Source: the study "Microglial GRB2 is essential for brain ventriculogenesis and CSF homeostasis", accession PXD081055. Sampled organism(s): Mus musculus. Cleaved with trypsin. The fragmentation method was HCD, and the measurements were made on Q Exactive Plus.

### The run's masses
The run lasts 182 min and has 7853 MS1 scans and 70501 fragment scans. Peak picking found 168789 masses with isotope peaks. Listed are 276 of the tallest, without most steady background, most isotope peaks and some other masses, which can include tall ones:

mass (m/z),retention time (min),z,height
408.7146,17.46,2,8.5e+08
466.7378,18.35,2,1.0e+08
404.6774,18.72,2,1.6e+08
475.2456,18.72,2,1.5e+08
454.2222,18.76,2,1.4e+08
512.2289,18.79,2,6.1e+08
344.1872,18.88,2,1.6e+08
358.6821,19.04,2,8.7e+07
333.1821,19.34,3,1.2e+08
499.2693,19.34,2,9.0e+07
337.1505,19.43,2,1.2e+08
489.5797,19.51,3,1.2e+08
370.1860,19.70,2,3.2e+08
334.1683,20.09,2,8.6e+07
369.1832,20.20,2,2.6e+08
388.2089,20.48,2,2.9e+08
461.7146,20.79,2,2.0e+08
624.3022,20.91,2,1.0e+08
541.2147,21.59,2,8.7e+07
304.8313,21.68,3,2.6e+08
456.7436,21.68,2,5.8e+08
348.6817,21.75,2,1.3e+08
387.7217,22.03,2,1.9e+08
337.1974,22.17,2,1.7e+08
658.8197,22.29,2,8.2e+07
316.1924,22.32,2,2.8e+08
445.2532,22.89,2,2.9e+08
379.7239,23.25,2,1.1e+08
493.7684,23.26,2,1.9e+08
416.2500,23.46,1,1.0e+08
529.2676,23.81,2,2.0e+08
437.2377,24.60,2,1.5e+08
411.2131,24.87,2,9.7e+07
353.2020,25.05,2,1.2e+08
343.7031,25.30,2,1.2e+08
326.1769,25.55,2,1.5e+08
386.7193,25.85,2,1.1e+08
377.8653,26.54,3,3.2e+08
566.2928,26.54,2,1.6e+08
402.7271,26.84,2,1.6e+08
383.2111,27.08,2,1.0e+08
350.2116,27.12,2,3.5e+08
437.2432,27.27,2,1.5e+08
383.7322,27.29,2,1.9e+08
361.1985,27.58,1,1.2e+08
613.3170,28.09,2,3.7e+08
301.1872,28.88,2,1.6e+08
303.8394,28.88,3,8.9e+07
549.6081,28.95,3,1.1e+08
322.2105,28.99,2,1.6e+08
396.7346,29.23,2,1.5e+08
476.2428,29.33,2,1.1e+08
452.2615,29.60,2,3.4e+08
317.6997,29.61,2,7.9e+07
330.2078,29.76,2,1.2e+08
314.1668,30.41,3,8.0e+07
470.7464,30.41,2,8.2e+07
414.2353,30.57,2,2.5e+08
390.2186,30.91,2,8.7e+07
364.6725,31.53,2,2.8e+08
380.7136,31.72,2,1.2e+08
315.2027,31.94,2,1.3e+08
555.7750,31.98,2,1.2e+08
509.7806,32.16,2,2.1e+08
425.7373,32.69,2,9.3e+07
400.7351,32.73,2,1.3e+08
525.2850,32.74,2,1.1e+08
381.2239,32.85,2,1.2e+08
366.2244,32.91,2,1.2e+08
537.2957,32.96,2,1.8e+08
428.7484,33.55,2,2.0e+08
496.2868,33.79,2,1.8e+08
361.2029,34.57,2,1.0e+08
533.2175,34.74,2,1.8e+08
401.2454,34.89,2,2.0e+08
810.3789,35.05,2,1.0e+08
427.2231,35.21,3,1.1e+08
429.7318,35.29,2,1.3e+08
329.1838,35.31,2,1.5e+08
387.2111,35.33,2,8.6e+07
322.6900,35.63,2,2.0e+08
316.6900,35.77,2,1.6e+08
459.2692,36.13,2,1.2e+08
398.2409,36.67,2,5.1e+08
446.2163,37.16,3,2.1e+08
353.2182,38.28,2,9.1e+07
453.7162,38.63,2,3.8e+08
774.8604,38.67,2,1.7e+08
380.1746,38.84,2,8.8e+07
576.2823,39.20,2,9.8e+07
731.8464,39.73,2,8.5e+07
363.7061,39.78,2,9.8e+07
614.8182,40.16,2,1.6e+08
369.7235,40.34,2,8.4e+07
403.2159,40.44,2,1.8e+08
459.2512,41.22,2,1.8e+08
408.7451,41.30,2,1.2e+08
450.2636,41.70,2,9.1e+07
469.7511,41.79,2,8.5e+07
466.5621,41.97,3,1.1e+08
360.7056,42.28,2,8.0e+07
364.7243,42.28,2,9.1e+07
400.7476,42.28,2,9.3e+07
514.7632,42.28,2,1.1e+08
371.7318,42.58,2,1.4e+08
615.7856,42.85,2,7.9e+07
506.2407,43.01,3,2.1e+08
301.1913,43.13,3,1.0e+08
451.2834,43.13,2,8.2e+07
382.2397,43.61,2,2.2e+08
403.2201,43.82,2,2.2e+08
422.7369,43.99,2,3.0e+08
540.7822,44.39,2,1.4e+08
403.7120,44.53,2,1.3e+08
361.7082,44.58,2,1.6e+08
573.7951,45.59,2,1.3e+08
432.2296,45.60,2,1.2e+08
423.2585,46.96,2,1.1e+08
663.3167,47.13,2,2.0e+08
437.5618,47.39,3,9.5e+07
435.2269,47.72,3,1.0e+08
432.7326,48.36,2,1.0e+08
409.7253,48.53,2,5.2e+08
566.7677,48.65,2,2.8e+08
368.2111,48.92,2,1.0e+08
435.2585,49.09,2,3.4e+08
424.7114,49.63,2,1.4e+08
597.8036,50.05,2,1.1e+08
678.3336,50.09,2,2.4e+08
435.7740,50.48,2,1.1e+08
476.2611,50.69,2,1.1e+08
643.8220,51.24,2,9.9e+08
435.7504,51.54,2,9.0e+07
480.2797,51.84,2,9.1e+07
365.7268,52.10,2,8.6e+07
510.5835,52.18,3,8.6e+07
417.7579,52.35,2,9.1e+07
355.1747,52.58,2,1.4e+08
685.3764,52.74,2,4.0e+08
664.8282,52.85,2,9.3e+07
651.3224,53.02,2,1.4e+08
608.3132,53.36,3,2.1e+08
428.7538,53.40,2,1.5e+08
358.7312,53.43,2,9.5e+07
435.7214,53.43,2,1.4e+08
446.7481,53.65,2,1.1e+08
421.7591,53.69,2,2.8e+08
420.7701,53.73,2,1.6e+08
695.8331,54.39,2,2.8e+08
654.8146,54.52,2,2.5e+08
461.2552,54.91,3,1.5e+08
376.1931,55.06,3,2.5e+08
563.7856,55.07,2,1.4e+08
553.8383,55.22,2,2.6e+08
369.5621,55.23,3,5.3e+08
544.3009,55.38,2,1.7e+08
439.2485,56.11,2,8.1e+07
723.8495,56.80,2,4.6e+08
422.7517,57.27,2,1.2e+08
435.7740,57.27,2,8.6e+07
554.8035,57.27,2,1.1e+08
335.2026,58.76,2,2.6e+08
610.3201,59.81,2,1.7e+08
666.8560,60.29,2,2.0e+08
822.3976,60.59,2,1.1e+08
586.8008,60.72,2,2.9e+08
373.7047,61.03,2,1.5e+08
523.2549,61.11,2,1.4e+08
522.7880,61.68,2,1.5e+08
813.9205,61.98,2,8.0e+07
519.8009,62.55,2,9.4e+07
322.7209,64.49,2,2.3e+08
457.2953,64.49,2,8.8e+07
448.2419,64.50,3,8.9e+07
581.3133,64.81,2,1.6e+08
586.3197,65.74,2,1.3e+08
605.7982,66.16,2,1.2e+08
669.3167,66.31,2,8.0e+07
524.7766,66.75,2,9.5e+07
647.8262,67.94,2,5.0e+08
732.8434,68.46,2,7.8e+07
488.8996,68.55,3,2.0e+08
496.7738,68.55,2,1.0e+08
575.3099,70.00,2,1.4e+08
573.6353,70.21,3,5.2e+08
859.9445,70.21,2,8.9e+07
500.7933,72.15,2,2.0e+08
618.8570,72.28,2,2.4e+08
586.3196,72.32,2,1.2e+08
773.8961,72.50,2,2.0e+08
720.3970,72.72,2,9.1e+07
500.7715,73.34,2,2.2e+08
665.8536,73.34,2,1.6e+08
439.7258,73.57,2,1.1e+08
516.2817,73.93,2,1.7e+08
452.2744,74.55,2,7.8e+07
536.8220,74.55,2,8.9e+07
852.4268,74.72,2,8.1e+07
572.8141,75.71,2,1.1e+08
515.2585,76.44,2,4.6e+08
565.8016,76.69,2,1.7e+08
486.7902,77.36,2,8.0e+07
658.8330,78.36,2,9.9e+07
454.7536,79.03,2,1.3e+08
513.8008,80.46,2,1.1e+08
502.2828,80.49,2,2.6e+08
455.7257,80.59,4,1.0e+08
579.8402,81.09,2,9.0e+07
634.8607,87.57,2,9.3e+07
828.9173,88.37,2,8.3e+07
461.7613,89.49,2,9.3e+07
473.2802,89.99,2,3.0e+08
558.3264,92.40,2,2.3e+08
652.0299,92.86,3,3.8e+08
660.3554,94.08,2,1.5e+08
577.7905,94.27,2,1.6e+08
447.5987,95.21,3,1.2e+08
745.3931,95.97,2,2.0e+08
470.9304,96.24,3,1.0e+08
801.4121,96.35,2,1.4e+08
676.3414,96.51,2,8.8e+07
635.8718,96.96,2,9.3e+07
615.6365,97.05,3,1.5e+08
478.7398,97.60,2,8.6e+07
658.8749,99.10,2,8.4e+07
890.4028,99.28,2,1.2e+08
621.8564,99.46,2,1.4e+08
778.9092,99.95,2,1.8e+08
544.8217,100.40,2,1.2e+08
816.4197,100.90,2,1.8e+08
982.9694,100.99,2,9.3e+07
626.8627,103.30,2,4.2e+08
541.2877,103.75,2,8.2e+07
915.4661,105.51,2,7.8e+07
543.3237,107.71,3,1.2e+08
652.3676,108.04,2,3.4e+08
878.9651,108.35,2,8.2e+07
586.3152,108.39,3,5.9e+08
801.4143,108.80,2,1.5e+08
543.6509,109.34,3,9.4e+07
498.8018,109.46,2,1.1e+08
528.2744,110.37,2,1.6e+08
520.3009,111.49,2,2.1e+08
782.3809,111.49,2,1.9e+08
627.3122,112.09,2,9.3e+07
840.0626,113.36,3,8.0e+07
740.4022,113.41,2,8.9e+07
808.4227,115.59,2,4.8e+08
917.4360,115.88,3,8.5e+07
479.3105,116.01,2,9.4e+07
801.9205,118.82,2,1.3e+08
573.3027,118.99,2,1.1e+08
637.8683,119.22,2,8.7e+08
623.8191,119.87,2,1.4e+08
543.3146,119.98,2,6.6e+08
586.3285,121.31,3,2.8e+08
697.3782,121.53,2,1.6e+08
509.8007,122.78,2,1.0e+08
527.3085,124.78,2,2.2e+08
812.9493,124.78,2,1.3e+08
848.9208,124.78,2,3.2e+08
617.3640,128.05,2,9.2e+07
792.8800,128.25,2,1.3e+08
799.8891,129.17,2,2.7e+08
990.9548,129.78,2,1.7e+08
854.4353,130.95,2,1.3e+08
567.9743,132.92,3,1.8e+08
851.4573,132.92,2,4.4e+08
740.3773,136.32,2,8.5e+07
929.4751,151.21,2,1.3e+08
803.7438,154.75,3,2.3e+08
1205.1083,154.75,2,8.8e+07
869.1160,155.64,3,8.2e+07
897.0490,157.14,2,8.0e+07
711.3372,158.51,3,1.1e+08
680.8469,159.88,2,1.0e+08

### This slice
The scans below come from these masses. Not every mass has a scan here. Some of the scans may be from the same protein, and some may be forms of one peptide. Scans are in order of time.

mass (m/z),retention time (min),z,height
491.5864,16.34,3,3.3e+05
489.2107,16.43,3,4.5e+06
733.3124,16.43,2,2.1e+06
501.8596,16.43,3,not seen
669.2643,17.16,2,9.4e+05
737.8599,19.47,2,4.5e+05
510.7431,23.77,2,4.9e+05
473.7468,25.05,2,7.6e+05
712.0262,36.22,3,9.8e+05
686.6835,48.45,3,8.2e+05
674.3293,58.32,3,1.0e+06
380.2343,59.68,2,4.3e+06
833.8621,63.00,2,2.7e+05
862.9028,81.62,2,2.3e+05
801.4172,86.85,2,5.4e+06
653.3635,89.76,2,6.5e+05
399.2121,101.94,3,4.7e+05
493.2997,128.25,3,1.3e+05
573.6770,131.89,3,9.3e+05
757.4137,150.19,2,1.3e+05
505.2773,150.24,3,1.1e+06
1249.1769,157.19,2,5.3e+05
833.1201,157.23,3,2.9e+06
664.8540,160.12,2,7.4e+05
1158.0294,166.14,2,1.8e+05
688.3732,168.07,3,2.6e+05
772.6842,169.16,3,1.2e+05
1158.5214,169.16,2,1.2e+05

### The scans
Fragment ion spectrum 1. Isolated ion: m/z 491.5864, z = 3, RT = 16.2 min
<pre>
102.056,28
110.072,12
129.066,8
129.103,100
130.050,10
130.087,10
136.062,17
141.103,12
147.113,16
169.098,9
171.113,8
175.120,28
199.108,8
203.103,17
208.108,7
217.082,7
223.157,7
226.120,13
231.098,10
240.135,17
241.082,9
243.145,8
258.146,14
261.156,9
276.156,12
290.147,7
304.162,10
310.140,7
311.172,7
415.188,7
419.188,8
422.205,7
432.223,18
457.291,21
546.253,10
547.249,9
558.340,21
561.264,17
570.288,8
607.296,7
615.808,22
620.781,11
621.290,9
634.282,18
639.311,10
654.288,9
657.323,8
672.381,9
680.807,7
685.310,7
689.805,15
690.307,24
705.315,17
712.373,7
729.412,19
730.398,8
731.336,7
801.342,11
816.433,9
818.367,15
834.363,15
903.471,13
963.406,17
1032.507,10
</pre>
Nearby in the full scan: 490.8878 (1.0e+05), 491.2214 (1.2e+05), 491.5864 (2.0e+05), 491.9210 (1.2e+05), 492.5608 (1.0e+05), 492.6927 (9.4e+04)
Matches: {"KNPTESSGNTGRPK": "almost certain, 99%"}
What each peak is: immonium E at 102.056 | y1-H2O at 129.103 | y1-NH3 at 130.087 | y1 at 147.113 | b2-NH3 at 226.120 | b2 at 243.145 | y4 at 457.291 | y5 at 558.340 | b5 at 570.288 | y12-NH3²⁺ at 607.296 | y12²⁺ at 615.808 | b6-H2O at 639.311 | b6 at 657.323 | y6 at 672.381 | y7-NH3 at 712.373 | y7 at 729.412 | y8 at 816.433 | y9 at 903.471 | y10 at 1032.507

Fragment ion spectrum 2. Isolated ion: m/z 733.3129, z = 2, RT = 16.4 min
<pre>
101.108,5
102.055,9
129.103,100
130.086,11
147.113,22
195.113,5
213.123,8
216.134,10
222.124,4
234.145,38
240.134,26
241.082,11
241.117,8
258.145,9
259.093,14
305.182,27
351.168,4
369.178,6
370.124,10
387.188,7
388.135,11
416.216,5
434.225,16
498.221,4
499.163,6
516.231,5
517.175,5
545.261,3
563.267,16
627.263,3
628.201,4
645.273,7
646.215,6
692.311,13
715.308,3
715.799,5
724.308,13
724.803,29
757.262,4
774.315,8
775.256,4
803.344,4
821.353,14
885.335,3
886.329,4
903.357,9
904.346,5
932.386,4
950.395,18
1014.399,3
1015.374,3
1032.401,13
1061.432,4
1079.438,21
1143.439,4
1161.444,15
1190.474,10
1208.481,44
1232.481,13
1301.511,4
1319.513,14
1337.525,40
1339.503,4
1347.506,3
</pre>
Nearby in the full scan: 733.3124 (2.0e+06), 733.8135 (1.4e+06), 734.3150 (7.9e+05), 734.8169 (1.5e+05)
Matches: {"KEEEEEEEEASK": "almost certain, 99%"}
What each peak is: a1 at 101.108 | immonium E at 102.055 | y1-H2O at 129.103 | y1-NH3 at 130.086 | y1 at 147.113 | y2-H2O at 216.134 | y2 at 234.145 | b2-H2O at 240.134 | int(EE-H2O) at 241.082 | b2-NH3 at 241.117 | b2 at 258.145 | int(EE) at 259.093 | y3 at 305.182 | b3-H2O at 369.178 | int(EEE-H2O) at 370.124 | b3 at 387.188 | int(EEE) at 388.135 | y4-H2O at 416.216 | y4 at 434.225 | b4-H2O at 498.221 | b4 at 516.231 | int(EEEE) at 517.175 | y5-H2O at 545.261 | y5 at 563.267 | b5-H2O at 627.263 | b5 at 645.273 | y6 at 692.311 | precursor-H2O²⁺ at 724.308 | precursor-NH3²⁺ at 724.803 | b6 at 774.315 | y7-H2O at 803.344 | y7 at 821.353 | b7-NH3 at 886.329 | b7 at 903.357 | y8-H2O at 932.386 | y8 at 950.395 | b8-H2O at 1014.399 | b8-NH3 at 1015.374 | b8 at 1032.401 | y9-H2O at 1061.432 | y9 at 1079.438 | b9-H2O at 1143.439 | b9 at 1161.444 | y10-H2O at 1190.474 | y10 at 1208.481 | b10 at 1232.481 | b11-H2O at 1301.511 | b11 at 1319.513 | y11 at 1337.525

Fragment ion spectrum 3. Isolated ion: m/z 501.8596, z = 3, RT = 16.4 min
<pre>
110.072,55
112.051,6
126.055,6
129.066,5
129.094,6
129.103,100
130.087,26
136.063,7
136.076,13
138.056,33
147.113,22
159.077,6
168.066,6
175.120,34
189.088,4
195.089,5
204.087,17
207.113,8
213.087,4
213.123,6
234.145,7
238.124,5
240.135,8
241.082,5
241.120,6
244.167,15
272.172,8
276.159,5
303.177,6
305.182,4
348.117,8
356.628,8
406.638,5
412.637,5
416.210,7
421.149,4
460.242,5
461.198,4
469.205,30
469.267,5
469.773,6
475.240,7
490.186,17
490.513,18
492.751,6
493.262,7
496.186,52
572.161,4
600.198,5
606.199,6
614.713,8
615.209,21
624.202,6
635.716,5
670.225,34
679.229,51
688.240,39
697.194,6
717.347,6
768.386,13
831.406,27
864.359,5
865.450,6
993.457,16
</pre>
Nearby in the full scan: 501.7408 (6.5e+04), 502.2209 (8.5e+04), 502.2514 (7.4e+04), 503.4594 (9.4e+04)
Matches: {"KEEEEEEEEASK + a calcium ion in place of two protons (+37.947 Da) (site open)": "about even, 40%"}
What each peak is: y1-H2O at 129.103 | y1-NH3 at 130.087 | y1 at 147.113 | y2 at 234.145 | b2-H2O at 240.135 | b2-NH3 at 241.120 | y3 at 305.182 | b6²⁺ at 406.638 | y4-H2O at 416.210 | precursor-NH3³⁺ at 496.186 | b9²⁺ at 600.198 | y10-H2O²⁺ at 614.713 | y10-NH3²⁺ at 615.209 | b10²⁺ at 635.716 | b11-H2O²⁺ at 670.225 | b11²⁺ at 679.229 | y11²⁺ at 688.240

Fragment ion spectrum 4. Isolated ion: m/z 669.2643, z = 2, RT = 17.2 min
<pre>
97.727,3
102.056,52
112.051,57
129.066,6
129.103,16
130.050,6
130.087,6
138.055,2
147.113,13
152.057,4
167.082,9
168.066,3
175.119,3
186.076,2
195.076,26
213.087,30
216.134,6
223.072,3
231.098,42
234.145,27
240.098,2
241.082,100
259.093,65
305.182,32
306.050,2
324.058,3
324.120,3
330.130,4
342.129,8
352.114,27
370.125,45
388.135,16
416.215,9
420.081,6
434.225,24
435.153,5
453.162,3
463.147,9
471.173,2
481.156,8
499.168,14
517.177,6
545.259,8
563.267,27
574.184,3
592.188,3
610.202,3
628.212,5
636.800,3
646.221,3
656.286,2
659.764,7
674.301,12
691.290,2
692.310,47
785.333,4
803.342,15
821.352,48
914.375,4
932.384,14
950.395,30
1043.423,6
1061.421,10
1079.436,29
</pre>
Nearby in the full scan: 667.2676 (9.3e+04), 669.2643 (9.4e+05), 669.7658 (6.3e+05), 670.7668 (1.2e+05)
Relative to scan 2, this peptide measures about 128.10 Da lighter. The peaks in common include that scan's y2, y3, y4, y5, y6, y7, y8 and y9. Shifted by that mass: that scan's b3 to 259.093 (b2 here), b4 to 388.135 (b3 here), b5 to 517.177 (b4 here), b6 to 646.221 (b5 here).
Matches: {"EEEEEEEEASK": "almost certain, 99%"}
What each peak is: a1 at 102.056 | y1-H2O at 129.103 | y1-NH3 at 130.087 | y1 at 147.113 | y2-H2O at 216.134 | a2 at 231.098 | y2 at 234.145 | b2-H2O at 241.082 | b2 at 259.093 | y3 at 305.182 | int(EEA) at 330.130 | b3-H2O at 370.125 | b3 at 388.135 | y4-H2O at 416.215 | y4 at 434.225 | b4-H2O at 499.168 | b4 at 517.177 | y5-H2O at 545.259 | y5 at 563.267 | b5-H2O at 628.212 | b5 at 646.221 | y6-H2O at 674.301 | y6 at 692.310 | y7-H2O at 803.342 | y7 at 821.352 | y8-H2O at 932.384 | y8 at 950.395 | y9-H2O at 1061.421 | y9 at 1079.436

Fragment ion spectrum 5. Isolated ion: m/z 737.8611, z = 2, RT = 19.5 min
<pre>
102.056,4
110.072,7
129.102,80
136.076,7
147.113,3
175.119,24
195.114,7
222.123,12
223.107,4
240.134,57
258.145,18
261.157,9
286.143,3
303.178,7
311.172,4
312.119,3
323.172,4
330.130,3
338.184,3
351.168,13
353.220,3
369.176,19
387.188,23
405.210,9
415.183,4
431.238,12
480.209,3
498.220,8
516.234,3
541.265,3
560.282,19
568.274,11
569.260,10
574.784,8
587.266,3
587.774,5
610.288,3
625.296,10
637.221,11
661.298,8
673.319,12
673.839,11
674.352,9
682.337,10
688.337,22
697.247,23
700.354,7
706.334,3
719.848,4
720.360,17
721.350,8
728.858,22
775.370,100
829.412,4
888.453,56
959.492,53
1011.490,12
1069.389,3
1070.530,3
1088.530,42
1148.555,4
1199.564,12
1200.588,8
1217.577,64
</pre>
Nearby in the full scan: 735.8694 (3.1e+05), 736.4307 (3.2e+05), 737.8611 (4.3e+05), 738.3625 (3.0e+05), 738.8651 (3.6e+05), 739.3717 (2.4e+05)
Matches: {"EKEEALSQEQQR": "almost certain, 99%"}
What each peak is: a1 at 102.056 | y1 at 175.119 | b2-H2O at 240.134 | b2 at 258.145 | y2 at 303.178 | int(EEA-H2O) at 312.119 | int(EEA) at 330.130 | b3-H2O at 369.176 | b3 at 387.188 | y3 at 431.238 | b4-H2O at 498.220 | b4 at 516.234 | y4 at 560.282 | b5-H2O at 569.260 | b5 at 587.266 | b6-H2O at 682.337 | y5 at 688.337 | b6 at 700.354 | precursor-H2O²⁺ at 728.858 | y6 at 775.370 | y7 at 888.453 | y8 at 959.492 | y9-H2O at 1070.530 | y9 at 1088.530 | y10-H2O at 1199.564 | y10 at 1217.577

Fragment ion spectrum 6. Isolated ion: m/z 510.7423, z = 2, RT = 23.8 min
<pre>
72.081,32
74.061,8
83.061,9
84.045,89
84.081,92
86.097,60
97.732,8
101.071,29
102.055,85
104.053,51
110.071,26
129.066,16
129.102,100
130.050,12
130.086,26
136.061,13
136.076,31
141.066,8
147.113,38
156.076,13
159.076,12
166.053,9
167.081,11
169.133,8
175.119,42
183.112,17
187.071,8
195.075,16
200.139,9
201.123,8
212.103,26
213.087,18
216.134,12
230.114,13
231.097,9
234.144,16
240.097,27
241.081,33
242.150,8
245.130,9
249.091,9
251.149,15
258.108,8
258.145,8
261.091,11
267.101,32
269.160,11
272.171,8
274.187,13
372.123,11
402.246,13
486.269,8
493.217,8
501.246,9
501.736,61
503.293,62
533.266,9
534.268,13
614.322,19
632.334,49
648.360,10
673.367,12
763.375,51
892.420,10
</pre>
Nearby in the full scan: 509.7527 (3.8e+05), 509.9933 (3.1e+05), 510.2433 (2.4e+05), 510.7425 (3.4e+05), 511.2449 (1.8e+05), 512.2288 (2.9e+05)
Matches: {"QEMETQVR": "almost certain, 99%"}
What each peak is: immonium V at 72.081 | immonium T at 74.061 | immonium E-H2O at 84.045 | a1 at 101.071 | immonium E at 102.055 | immonium M at 104.053 | y1 at 175.119 | a2 at 230.114 | b2-H2O at 240.097 | b2-NH3 at 241.081 | b2 at 258.108 | y2 at 274.187 | b3-NH3 at 372.123 | y3 at 402.246 | y4-NH3 at 486.269 | precursor-H2O²⁺ at 501.736 | y4 at 503.293 | y5-H2O at 614.322 | y5 at 632.334 | y6 at 763.375 | y7 at 892.420

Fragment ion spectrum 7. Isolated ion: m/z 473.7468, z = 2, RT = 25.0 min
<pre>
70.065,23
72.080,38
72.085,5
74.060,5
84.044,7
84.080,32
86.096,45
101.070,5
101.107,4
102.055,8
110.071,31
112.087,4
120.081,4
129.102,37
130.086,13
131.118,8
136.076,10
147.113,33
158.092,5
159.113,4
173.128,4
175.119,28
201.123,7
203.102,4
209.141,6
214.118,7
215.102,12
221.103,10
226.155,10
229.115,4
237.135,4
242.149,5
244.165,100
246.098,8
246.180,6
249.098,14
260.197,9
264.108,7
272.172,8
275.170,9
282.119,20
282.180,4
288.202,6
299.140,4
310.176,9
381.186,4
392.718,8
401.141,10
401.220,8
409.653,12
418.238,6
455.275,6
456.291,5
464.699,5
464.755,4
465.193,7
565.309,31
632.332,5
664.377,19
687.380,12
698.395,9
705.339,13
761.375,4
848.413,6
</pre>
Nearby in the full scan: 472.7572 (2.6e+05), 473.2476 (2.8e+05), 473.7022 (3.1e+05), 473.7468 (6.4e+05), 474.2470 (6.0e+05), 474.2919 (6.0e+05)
Matches: {"[Gln->pyro-Glu]-QHGQQLPR": "more likely than not, 75%", "GSHVFTAAR at M+1": "less likely, 10%"}
Different peptides fit this precursor.
What each peak is under the best match: immonium P at 70.065 | a1 at 84.044 | immonium L/I at 86.096 | immonium Q at 101.070 | immonium H at 110.071 | immonium R-NH3 at 112.087 | y1-NH3 at 158.092 | y1 at 175.119 | a2 at 221.103 | b2 at 249.098 | y2 at 272.172 | y6 at 698.395

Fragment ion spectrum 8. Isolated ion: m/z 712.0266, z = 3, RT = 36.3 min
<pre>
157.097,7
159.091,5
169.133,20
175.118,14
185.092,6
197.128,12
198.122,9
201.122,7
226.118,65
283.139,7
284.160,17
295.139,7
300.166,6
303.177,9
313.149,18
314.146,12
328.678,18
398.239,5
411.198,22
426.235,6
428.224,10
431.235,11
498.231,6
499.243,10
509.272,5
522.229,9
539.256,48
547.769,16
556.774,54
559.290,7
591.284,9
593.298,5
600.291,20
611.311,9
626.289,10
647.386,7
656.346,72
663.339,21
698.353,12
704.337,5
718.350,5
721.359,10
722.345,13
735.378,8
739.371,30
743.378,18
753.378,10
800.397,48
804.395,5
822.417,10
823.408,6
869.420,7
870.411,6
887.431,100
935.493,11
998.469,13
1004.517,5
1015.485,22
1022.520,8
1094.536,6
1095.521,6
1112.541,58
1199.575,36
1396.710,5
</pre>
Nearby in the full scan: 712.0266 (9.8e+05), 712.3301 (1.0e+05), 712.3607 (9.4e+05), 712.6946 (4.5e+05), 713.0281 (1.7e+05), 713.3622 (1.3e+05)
Matches: {"LSPQGQQPVSPQSGSPQQQR": "almost certain, 99%"}
What each peak is: int(SP-CO) at 157.097 | int(PV-CO) at 169.133 | y1 at 175.118 | int(SP) at 185.092 | int(PV) at 197.128 | int(PQ-CO) at 198.122 | b2 at 201.122 | int(PQ) at 226.118 | int(PQG) at 283.139 | int(PVS) at 284.160 | int(SPQ-H2O) at 295.139 | y2 at 303.177 | int(SPQ) at 313.149 | int(QGQ) at 314.146 | y5²⁺ at 328.678 | a4 at 398.239 | int(PQGQ) at 411.198 | b4 at 426.235 | y3 at 431.235 | y9-H2O²⁺ at 499.243 | int(PVSPQ) at 509.272 | int(PQGQQ) at 539.256 | y10-H2O²⁺ at 547.769 | y10²⁺ at 556.774 | y4 at 559.290 | y11-H2O²⁺ at 591.284 | b6-H2O at 593.298 | y11²⁺ at 600.291 | b6 at 611.311 | y5 at 656.346 | y13²⁺ at 698.353 | b7-H2O at 721.359 | b7-NH3 at 722.345 | b7 at 739.371 | y6 at 743.378 | y14-H2O²⁺ at 753.378 | y7 at 800.397 | y8-H2O at 869.420 | y8-NH3 at 870.411 | y8 at 887.431 | b9 at 935.493 | y9-NH3 at 998.469 | b10-H2O at 1004.517 | y9 at 1015.485 | b10 at 1022.520 | y10-H2O at 1094.536 | y10-NH3 at 1095.521 | y10 at 1112.541 | y11 at 1199.575

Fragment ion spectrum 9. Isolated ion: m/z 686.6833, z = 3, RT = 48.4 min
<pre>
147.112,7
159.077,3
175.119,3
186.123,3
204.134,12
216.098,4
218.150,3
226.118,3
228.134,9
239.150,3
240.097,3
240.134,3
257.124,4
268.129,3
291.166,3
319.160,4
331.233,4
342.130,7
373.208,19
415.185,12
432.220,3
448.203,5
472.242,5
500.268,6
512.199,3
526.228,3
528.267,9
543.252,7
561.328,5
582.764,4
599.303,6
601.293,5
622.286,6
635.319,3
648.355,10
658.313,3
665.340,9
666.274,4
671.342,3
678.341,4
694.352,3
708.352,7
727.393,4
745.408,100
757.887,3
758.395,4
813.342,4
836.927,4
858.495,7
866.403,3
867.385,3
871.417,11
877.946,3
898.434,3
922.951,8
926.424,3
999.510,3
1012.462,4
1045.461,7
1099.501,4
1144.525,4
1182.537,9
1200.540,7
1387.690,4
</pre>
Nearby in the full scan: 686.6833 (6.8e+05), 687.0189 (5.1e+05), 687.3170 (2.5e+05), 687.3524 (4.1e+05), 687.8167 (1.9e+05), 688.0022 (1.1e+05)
Matches: {"ASQQQKPEDSTIPSTELAK": "almost certain, 99%"}
What each peak is: y1 at 147.112 | b2 at 159.077 | int(SQ) at 216.098 | y2 at 218.150 | int(QQ) at 257.124 | y3 at 331.233 | int(PED) at 342.130 | y7²⁺ at 373.208 | int(PSTE) at 415.185 | b5-NH3 at 526.228 | int(PSTEL) at 528.267 | b5 at 543.252 | y5 at 561.328 | int(PSTELA) at 599.303 | y6 at 648.355 | b6 at 671.342 | y13²⁺ at 694.352 | y7-H2O at 727.393 | y7 at 745.408 | y14²⁺ at 758.395 | y8 at 858.495 | y16-NH3²⁺ at 877.946 | b9 at 1012.462 | b10 at 1099.501 | b11-H2O at 1182.537 | b11 at 1200.540 | y13 at 1387.690

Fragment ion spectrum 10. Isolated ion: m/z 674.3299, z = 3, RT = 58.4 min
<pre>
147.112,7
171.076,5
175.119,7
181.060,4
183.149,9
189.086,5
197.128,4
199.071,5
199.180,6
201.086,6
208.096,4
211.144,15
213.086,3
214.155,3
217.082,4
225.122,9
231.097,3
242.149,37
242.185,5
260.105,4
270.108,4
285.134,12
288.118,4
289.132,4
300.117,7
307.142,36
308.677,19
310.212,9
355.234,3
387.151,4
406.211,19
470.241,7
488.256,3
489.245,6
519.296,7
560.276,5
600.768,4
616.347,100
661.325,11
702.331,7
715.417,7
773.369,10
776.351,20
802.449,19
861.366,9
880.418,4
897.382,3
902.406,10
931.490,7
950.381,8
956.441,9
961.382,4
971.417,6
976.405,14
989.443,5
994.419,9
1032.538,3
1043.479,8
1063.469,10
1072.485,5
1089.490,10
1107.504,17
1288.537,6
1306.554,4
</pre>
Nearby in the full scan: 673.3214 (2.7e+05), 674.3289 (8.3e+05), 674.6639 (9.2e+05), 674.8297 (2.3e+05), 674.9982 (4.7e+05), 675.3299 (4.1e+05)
Matches: {"LKEDSEAESTESVPLVC[Carbamidomethyl]K": "almost certain, 99%"}
What each peak is: y1 at 147.112 | int(ST-H2O) at 171.076 | int(PL-CO) at 183.149 | int(ST) at 189.086 | int(VP) at 197.128 | int(SE-H2O) at 199.071 | int(EA) at 201.086 | int(PL) at 211.144 | int(TE-H2O) at 213.086 | int(SE) at 217.082 | int(TE) at 231.097 | b2 at 242.185 | int(VC[Carbamidomethyl]) at 260.105 | int(SEA-H2O) at 270.108 | int(SEA) at 288.118 | y2-H2O at 289.132 | y2 at 307.142 | y5²⁺ at 308.677 | int(VPL) at 310.212 | y3 at 406.211 | int(PLVC[Carbamidomethyl]) at 470.241 | y4 at 519.296 | y5 at 616.347 | b6 at 702.331 | y6 at 715.417 | b7 at 773.369 | y7 at 802.449 | b8 at 902.406 | y8 at 931.490 | b9 at 989.443 | y9 at 1032.538 | b10-H2O at 1072.485 | b12-H2O at 1288.537 | b12 at 1306.554

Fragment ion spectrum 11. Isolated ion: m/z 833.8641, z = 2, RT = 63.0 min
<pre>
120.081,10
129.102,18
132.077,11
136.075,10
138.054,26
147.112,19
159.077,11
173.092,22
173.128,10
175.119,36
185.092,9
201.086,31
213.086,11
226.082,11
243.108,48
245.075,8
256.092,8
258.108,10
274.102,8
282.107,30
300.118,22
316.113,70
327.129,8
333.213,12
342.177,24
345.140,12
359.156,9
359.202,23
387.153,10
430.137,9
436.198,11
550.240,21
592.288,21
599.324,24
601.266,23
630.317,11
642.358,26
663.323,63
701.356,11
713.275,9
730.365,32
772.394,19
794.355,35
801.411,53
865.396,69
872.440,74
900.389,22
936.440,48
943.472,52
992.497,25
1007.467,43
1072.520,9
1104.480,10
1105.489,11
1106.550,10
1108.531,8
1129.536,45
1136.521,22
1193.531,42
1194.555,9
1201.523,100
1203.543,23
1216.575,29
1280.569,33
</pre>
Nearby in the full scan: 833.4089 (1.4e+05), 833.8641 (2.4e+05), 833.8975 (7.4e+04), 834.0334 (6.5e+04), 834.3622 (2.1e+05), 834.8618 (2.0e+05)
Matches: {"AEDASGEAAAMLNNM[Oxidation]R": "almost certain, 99%"}
What each peak is: a2 at 173.092 | y1 at 175.119 | b2 at 201.086 | int(DAS-H2O) at 256.092 | int(GEA) at 258.108 | int(DAS) at 274.102 | b3 at 316.113 | int(LNN) at 342.177 | int(ASGE) at 345.140 | a4 at 359.156 | b4 at 387.153 | y3 at 436.198 | y4 at 550.240 | y5-CH4SO at 599.324 | y5 at 663.323 | b8-H2O at 713.275 | y6-CH4SO at 730.365 | y6 at 794.355 | y7 at 865.396 | y8-CH4SO at 872.440 | y8 at 936.440 | y9-CH4SO at 943.472 | y9 at 1007.467 | y10-CH4SO at 1072.520 | y11-CH4SO at 1129.536 | y10 at 1136.521 | y11 at 1193.531 | y12-CH4SO at 1216.575 | y12 at 1280.569

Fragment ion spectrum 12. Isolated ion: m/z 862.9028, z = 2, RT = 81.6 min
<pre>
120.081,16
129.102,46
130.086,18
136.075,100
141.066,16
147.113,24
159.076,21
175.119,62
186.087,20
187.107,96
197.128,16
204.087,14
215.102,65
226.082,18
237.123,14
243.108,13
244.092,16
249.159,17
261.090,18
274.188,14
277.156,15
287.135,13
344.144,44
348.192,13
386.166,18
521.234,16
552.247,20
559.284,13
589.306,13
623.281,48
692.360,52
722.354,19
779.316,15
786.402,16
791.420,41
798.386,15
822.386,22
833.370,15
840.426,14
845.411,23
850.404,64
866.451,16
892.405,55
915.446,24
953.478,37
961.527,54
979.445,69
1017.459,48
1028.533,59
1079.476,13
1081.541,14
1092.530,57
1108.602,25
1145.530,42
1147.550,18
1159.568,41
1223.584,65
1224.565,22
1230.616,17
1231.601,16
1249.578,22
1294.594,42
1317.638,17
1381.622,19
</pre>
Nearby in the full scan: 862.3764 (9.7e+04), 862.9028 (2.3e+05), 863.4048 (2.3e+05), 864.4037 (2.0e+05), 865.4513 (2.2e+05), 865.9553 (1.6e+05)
Matches: {"ANTGSAMLEQVAM[Oxidation]TER": "almost certain, 99%"}
What each peak is: y1 at 175.119 | b2 at 186.087 | b3 at 287.135 | y4 at 552.247 | y5-CH4SO at 559.284 | y5 at 623.281 | y6 at 722.354 | y7-NH3 at 833.370 | y7 at 850.404 | y8-CH4SO at 915.446 | y8 at 979.445 | y9-CH4SO at 1028.533 | y9 at 1092.530 | y10-CH4SO at 1159.568 | y10 at 1223.584 | y11-CH4SO at 1230.616 | y11 at 1294.594 | y12-CH4SO at 1317.638 | y12 at 1381.622

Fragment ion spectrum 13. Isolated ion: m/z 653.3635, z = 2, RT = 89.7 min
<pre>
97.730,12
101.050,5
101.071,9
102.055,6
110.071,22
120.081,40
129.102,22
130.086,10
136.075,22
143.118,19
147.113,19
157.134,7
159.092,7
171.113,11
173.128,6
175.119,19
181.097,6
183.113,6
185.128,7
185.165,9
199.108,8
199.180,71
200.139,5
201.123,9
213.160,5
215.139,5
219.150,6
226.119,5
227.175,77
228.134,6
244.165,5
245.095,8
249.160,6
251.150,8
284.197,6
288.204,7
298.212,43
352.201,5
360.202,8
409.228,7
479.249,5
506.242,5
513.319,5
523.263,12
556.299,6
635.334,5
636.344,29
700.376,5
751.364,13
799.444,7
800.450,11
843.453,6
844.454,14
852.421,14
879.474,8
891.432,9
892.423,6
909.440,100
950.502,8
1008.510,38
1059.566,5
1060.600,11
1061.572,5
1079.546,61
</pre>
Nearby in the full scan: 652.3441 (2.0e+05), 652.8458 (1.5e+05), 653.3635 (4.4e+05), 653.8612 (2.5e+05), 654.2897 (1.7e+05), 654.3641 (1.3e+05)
Matches: {"LLAVGTDLYGQR": "almost certain, 99%"}
What each peak is: immonium Q at 101.071 | immonium Y at 136.075 | int(AV-CO) at 143.118 | int(LA-CO) at 157.134 | int(AV) at 171.113 | y1 at 175.119 | int(LA) at 185.128 | a2 at 199.180 | b2 at 227.175 | int(AVG) at 228.134 | int(LAV) at 284.197 | b3 at 298.212 | y3 at 360.202 | y4 at 523.263 | y5 at 636.344 | y6 at 751.364 | y7 at 852.421 | y8-H2O at 891.432 | y8-NH3 at 892.423 | y8 at 909.440 | y9 at 1008.510 | y10 at 1079.546

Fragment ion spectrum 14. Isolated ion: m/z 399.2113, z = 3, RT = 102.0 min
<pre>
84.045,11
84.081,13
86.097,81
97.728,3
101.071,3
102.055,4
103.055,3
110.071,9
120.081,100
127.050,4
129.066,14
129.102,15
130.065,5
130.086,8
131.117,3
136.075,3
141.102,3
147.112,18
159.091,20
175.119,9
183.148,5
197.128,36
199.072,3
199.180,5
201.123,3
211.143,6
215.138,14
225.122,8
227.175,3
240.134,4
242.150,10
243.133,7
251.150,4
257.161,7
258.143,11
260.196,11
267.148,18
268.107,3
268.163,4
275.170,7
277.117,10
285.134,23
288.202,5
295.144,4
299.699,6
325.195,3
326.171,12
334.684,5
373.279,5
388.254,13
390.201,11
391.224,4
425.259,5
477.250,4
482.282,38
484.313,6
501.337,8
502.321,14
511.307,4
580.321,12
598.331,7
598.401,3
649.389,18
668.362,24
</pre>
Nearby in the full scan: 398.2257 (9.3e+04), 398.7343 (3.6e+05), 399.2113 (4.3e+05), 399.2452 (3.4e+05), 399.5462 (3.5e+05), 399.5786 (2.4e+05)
Matches: {"EIGDLWGHLR": "almost certain, 99%"}
What each peak is: immonium E-H2O at 84.045 | immonium L/I at 86.097 | a1 at 102.055 | immonium H at 110.071 | immonium W at 159.091 | y1 at 175.119 | a2 at 215.138 | b2-H2O at 225.122 | b2 at 243.133 | y2 at 288.202 | y5-NH3²⁺ at 326.171 | y5²⁺ at 334.684 | y6²⁺ at 391.224 | y3 at 425.259 | y8²⁺ at 477.250 | y4 at 482.282 | y5 at 668.362

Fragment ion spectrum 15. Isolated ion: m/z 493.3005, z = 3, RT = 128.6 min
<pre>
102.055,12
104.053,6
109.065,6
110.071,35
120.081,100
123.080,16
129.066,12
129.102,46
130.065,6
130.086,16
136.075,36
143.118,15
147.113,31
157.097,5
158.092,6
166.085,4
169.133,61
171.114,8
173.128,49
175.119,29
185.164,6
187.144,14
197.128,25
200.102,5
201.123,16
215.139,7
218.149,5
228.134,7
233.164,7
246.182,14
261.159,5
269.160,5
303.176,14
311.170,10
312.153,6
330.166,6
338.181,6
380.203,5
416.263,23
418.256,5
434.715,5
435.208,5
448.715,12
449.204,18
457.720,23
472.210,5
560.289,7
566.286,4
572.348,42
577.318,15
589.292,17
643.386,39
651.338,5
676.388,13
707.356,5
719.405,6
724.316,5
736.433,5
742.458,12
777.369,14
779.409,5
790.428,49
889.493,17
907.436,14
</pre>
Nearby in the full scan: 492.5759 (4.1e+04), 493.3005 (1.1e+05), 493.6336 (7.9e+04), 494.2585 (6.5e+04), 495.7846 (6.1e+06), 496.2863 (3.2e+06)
Matches: {"VGINVGPVVAGVIGAR": "highly likely, 90%"}
What each peak is: a2 at 129.102 | b2 at 157.097 | y1-NH3 at 158.092 | y1 at 175.119 | int(VAG) at 228.134 | y3 at 303.176 | y4 at 416.263 | y6 at 572.348 | y7 at 643.386 | b8-NH3 at 719.405 | b8 at 736.433 | y8 at 742.458

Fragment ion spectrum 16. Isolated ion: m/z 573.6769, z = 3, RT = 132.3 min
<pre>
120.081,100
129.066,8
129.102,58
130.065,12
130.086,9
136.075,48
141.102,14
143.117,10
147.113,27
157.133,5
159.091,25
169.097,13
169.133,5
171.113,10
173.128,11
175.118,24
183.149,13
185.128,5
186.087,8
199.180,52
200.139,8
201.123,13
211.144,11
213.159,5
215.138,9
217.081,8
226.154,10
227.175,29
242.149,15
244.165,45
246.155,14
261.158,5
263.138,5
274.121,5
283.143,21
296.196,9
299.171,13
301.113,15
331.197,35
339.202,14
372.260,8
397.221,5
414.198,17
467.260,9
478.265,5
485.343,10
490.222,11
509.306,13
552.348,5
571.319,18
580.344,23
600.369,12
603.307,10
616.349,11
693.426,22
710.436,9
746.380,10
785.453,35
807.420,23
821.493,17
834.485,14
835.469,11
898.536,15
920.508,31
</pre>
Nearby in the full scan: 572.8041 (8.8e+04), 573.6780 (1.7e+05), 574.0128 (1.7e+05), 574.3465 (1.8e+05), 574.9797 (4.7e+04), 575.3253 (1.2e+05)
Matches: {"APLQGILQLGQDLKPK": "almost certain, 99%"}
What each peak is: y1-H2O at 129.102 | y1-NH3 at 130.086 | a2 at 141.102 | y1 at 147.113 | b2 at 169.097 | y2-H2O at 226.154 | y2 at 244.165 | int(LQG) at 299.171 | int(GQD) at 301.113 | int(PLQ) at 339.202 | y3 at 372.260 | int(LGQD) at 414.198 | b5 at 467.260 | y4 at 485.343 | int(PLQGI) at 509.306 | a6 at 552.348 | b6 at 580.344 | y5 at 600.369 | b7 at 693.426 | y7 at 785.453 | b8 at 821.493 | y8 at 898.536

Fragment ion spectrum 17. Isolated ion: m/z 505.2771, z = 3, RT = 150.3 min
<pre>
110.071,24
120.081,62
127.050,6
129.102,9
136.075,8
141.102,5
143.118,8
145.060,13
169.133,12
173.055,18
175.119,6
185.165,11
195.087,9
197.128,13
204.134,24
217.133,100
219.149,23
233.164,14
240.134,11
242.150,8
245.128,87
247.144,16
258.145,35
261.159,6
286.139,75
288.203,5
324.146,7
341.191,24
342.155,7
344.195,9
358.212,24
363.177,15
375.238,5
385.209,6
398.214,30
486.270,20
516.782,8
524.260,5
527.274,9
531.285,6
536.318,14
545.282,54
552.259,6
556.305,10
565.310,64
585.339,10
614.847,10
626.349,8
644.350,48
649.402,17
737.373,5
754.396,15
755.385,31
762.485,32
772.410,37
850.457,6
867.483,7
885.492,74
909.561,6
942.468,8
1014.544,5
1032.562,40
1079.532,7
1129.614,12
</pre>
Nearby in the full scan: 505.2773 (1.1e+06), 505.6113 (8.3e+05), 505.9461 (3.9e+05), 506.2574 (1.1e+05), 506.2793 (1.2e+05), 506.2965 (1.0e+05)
Matches: {"DGIVPFLQVFGHGK": "almost certain, 99%"}
What each peak is: immonium H at 110.071 | immonium F at 120.081 | y1-H2O at 129.102 | a2 at 145.060 | int(VP-CO) at 169.133 | b2 at 173.055 | int(GH) at 195.087 | int(VP) at 197.128 | y2 at 204.134 | int(PF-CO) at 217.133 | int(VF-CO) at 219.149 | int(FL-CO) at 233.164 | int(LQ) at 242.150 | int(PF) at 245.128 | int(VF) at 247.144 | a3 at 258.145 | int(FL) at 261.159 | b3 at 286.139 | y3 at 341.191 | int(FGH) at 342.155 | int(VPF) at 344.195 | int(PFL) at 358.212 | b4 at 385.209 | y4 at 398.214 | int(PFLQ) at 486.270 | y9²⁺ at 516.782 | y5 at 545.282 | y10²⁺ at 565.310 | int(PFLQV) at 585.339 | y11²⁺ at 614.847 | y6 at 644.350 | y7-NH3 at 755.385 | y7 at 772.410 | y8 at 885.492 | y9 at 1032.562 | y10 at 1129.614

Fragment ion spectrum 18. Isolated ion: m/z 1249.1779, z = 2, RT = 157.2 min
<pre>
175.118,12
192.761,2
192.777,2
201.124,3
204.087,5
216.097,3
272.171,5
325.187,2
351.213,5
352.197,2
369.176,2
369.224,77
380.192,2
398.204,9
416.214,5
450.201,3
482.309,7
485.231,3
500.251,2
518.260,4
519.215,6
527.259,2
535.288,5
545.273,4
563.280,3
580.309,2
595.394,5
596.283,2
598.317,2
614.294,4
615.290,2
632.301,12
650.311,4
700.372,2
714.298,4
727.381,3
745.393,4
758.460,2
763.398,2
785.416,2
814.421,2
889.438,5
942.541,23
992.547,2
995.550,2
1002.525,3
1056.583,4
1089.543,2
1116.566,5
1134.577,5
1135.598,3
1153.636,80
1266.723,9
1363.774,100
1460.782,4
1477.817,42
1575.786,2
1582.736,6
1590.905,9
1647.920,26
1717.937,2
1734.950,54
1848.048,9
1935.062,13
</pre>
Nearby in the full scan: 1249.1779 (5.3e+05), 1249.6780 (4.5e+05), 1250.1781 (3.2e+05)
Matches: {"FSTGGLSISGLNPLPNPSYLLPPR": "almost certain, 99%"}
What each peak is: y1 at 175.118 | int(LS) at 201.124 | int(TGG) at 216.097 | y2 at 272.171 | int(LNP) at 325.187 | y3-H2O at 351.213 | y3-NH3 at 352.197 | y3 at 369.224 | b5 at 450.201 | y4 at 482.309 | a6 at 535.288 | b6-H2O at 545.273 | b6 at 563.280 | y5 at 595.394 | b7-H2O at 632.301 | b7 at 650.311 | b8-H2O at 745.393 | y6 at 758.460 | b8 at 763.398 | b10-H2O at 889.438 | y8 at 942.541 | b11-H2O at 1002.525 | y9 at 1056.583 | b12-H2O at 1116.566 | b12 at 1134.577 | y10 at 1153.636 | y11 at 1266.723 | y12 at 1363.774 | y13-NH3 at 1460.782 | y13 at 1477.817 | y14 at 1590.905 | y15 at 1647.920 | y16-NH3 at 1717.937 | y16 at 1734.950 | y17 at 1848.048 | y18 at 1935.062

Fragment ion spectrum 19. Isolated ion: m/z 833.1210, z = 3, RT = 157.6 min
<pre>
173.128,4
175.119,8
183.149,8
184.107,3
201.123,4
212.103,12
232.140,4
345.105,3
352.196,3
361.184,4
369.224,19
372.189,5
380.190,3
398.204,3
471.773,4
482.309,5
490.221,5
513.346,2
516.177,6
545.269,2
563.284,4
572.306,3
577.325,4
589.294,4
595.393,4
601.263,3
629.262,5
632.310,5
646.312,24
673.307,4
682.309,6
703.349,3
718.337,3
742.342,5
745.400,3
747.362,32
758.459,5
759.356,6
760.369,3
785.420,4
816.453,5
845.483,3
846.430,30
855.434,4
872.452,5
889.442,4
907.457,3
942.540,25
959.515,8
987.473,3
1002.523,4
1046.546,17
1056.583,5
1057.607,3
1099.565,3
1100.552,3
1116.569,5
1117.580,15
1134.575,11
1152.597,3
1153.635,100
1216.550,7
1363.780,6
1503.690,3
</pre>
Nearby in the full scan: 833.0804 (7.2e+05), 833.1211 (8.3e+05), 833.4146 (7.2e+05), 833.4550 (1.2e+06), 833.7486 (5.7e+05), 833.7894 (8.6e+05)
The same neutral mass as scan 18, at another charge and at about the same time. Recurring here: that scan's y3, y4, y5, y6, y8, y9, y10 and y12.
Matches: {"FSTGGLSISGLNPLPNPSYLLPPR": "almost certain, 99%"}
What each peak is: int(LS-CO) at 173.128 | y1 at 175.119 | int(NP-CO) at 184.107 | int(LS) at 201.123 | int(NP) at 212.103 | y3-NH3 at 352.196 | y3 at 369.224 | int(SGLN) at 372.189 | y8²⁺ at 471.773 | y4 at 482.309 | b6-H2O at 545.269 | b6 at 563.284 | y10²⁺ at 577.325 | y5 at 595.393 | b7-H2O at 632.310 | y6 at 758.459 | y7 at 845.483 | b10-H2O at 889.442 | b10 at 907.457 | y8 at 942.540 | y18-NH3²⁺ at 959.515 | b11-H2O at 1002.523 | y9 at 1056.583 | b12-H2O at 1116.569 | b12 at 1134.575 | y10 at 1153.635 | y12 at 1363.780

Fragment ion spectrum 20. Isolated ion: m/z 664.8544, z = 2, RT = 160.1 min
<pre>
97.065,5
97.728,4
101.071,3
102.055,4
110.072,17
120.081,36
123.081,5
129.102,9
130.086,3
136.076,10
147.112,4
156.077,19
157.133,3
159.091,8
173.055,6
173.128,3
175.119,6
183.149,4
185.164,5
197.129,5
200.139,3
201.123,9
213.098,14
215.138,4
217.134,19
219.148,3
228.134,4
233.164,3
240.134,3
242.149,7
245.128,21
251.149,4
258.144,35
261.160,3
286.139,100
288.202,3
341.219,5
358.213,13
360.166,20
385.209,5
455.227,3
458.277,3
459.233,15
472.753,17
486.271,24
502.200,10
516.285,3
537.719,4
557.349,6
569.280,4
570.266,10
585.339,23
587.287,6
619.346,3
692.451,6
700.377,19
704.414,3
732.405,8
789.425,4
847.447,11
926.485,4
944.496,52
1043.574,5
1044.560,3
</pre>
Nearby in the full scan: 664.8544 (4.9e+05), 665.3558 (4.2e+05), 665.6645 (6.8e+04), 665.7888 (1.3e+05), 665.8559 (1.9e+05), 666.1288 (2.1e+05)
Against scan 17, the neutral mass is about 185.12 Da lighter. Shared peaks include scan 17's b2, b3 and b4. Shifted by that mass: scan 17's y3 to 156.077 (y1 here), y4 to 213.098 (y2 here), y5 to 360.166 (y3 here), y6 to 459.233 (y4 here), y7 to 587.287 (y5 here).
Matches: {"DGIVPFLQVFGH": "almost certain, 99%"}
What each peak is: immonium Q at 101.071 | immonium H at 110.072 | immonium F at 120.081 | y1 at 156.077 | b2 at 173.055 | int(VP) at 197.129 | int(QV-CO) at 200.139 | y2 at 213.098 | int(PF-CO) at 217.134 | int(QV) at 228.134 | int(FL-CO) at 233.164 | int(LQ) at 242.149 | int(PF) at 245.128 | a3 at 258.144 | int(FL) at 261.160 | b3 at 286.139 | int(LQV) at 341.219 | int(PFL) at 358.213 | y3 at 360.166 | b4 at 385.209 | y4 at 459.233 | y8²⁺ at 472.753 | int(PFLQ) at 486.271 | y5-NH3 at 570.266 | int(PFLQV) at 585.339 | y5 at 587.287 | y6 at 700.377 | int(PFLQVF) at 732.405 | y7 at 847.447 | y8 at 944.496 | y9 at 1043.574

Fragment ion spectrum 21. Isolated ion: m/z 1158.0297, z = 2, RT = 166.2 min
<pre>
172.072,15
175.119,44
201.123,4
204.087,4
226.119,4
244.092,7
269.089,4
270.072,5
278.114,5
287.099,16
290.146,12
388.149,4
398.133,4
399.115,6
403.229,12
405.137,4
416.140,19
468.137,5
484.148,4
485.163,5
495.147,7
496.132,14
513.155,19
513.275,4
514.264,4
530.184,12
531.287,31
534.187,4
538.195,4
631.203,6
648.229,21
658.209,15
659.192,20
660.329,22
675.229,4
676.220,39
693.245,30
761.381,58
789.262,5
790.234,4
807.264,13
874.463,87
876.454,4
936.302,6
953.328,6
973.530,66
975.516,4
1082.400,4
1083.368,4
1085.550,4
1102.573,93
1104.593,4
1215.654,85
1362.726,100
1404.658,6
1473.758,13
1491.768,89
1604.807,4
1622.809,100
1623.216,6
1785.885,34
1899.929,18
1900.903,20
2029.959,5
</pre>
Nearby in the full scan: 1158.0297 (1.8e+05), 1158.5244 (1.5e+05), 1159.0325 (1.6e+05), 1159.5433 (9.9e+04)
Matches: {"NGDENYMEFLEVLTEQLDR": "almost certain, 99%"}
What each peak is: b2 at 172.072 | y1 at 175.119 | int(EN) at 244.092 | b3-H2O at 269.089 | b3-NH3 at 270.072 | int(NY) at 278.114 | b3 at 287.099 | y2 at 290.146 | a4 at 388.149 | b4-H2O at 398.133 | b4-NH3 at 399.115 | y3 at 403.229 | b4 at 416.140 | b5-NH3 at 513.155 | y4-H2O at 513.275 | y4-NH3 at 514.264 | b5 at 530.184 | y4 at 531.287 | int(ENYM) at 538.195 | y5 at 660.329 | b6-NH3 at 676.220 | b6 at 693.245 | y6 at 761.381 | b7-NH3 at 807.264 | y7 at 874.463 | b8-NH3 at 936.302 | b8 at 953.328 | y8 at 973.530 | b9-NH3 at 1083.368 | y9-NH3 at 1085.550 | y9 at 1102.573 | y10 at 1215.654 | y11 at 1362.726 | y12-H2O at 1473.758 | y12 at 1491.768 | y13-H2O at 1604.807 | y13 at 1622.809 | y14 at 1785.885 | y15 at 1899.929

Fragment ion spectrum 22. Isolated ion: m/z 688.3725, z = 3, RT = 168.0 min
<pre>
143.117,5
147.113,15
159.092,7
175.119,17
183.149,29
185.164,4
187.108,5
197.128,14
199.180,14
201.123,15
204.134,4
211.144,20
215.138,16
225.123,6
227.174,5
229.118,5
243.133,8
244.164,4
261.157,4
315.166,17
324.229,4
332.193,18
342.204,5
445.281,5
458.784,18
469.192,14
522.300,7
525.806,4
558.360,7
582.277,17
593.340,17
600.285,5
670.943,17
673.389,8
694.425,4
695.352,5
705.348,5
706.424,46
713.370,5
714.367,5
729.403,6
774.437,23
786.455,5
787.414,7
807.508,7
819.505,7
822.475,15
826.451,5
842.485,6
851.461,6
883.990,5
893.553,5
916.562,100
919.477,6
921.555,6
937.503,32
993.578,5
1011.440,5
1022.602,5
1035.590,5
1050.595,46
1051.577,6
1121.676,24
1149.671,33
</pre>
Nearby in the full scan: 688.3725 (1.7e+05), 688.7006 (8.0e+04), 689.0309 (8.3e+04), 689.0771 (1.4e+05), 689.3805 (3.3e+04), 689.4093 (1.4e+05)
Matches: no confident match
Part of the spectrum fits: IDLRPVLGEGVPILASFLR (3+), giving y1 at 175.119 | b2 at 229.118 | b3 at 342.204 | y4 at 522.300 | y5 at 593.340 | b6 at 694.425 | y6 at 706.424 | b7 at 807.508 | y7 at 819.505 | y8 at 916.562 | b9 at 993.578 | b10 at 1050.595

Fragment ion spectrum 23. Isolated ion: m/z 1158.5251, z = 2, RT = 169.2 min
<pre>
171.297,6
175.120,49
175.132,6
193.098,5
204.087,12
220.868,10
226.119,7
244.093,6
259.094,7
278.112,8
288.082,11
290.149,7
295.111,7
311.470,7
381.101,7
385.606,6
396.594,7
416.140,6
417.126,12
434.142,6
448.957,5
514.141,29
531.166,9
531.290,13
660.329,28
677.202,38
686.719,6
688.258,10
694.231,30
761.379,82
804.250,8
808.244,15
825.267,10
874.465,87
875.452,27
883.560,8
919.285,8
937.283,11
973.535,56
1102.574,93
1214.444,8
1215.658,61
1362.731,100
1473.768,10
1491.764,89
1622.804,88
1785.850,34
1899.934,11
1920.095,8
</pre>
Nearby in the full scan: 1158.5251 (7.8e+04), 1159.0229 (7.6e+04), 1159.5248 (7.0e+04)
Against scan 21, this peptide measures about 0.99 Da heavier. The peaks in common include scan 21's y8, y9, y10, y11, y12, y13, y14 and y15. Moved by the same mass: scan 21's b3 to 288.082, b4 to 417.126, b5 to 531.166, b6 to 694.231.
Matches: {"N[Deamidated]GDENYMEFLEVLTEQLDR": "highly likely, 90%"}
What each peak is: y1 at 175.120 | int(EN) at 244.093 | int(NY) at 278.112 | b3 at 288.082 | y2 at 290.149 | int(YM) at 295.111 | int(GDEN) at 416.140 | b4 at 417.126 | b5-NH3 at 514.141 | b5 at 531.166 | y4 at 531.290 | y5 at 660.329 | b6-NH3 at 677.202 | b6 at 694.231 | y6 at 761.379 | b7-NH3 at 808.244 | b7 at 825.267 | y7 at 874.465 | b8-NH3 at 937.283 | y8 at 973.535 | y9 at 1102.574 | b10 at 1214.444 | y10 at 1215.658 | y11 at 1362.731 | y12-H2O at 1473.768 | y12 at 1491.764 | y13 at 1622.804 | y14 at 1785.850 | y15 at 1899.934

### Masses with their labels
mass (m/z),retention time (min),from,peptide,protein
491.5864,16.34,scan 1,KNPTESSGNTGRPK,Gpr158
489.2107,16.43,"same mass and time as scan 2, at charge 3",KEEEEEEEEASK,Ina
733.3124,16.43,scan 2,KEEEEEEEEASK,Ina
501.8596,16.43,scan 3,"KEEEEEEEEASK plus a calcium ion in place of two protons (+37.947 Da), site not determined (only a guess)","Ina, if the peptide is right"
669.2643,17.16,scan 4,EEEEEEEEASK,Ina (or a close relative)
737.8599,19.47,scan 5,EKEEALSQEQQR,Hip1r
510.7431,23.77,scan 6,QEMETQVR,Hip1r
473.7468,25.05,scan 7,[Gln->pyro-Glu]-QHGQQLPR (uncertain),"Gpr158, if the peptide is right"
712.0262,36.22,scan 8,LSPQGQQPVSPQSGSPQQQR,Syn3
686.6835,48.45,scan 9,ASQQQKPEDSTIPSTELAK,Psmd8
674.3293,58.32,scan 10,LKEDSEAESTESVPLVC[Carbamidomethyl]K,Gpr158
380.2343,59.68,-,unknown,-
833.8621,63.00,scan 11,AEDASGEAAAMLNNM[Oxidation]R,Slc12a5
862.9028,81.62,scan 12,ANTGSAMLEQVAM[Oxidation]TER,Syn3
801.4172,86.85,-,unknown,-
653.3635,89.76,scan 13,LLAVGTDLYGQR,Gfod1
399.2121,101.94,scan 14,EIGDLWGHLR,Hip1r
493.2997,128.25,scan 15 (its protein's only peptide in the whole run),VGINVGPVVAGVIGAR,Adcy1 (rests on one peptide)
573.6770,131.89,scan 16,APLQGILQLGQDLKPK,Hip1r
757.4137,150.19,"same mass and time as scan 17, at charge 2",DGIVPFLQVFGHGK,Slc12a5
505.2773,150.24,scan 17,DGIVPFLQVFGHGK,Slc12a5
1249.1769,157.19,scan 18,FSTGGLSISGLNPLPNPSYLLPPR,Ina
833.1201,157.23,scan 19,FSTGGLSISGLNPLPNPSYLLPPR,Ina
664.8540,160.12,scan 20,DGIVPFLQVFGH,Slc12a5
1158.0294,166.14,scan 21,NGDENYMEFLEVLTEQLDR,Slc12a5
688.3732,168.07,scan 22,unknown,-
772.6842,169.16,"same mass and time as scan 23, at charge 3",N[Deamidated]GDENYMEFLEVLTEQLDR,Slc12a5
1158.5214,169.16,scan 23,N[Deamidated]GDENYMEFLEVLTEQLDR,Slc12a5

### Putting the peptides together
- Scans 1 and 10: 2 peptides of Metabotropic glycine receptor (Gpr158, Q8C419). These scans cover residues 790-803 and 861-878 of its 1200 residues. Scan 7 may belong here too.
- Scans 2, 4, 18 and 19: 3 peptides of Alpha-internexin (Ina, P46660). These scans cover residues 407-430 and 448-459 of its 501 residues. 1 of the peptides could also come from a close relative. Scan 3 may belong here too.
- Scans 5, 6, 14 and 16: 4 peptides of Huntingtin-interacting protein 1-related protein (Hip1r, Q9JKY5). These scans cover residues 114-123, 579-590, 755-770 and 979-986 of its 1068 residues.
- Scans 8 and 12: 2 peptides of Synapsin-3 (Syn3, Q8JZP2). These scans cover residues 315-330 and 460-479 of its 579 residues.
- Scans 11, 17, 20, 21 and 23: 4 peptides of Solute carrier family 12 member 5 (Slc12a5, Q91V14). These scans cover residues 239-254, 539-552 and 1104-1122 of its 1138 residues.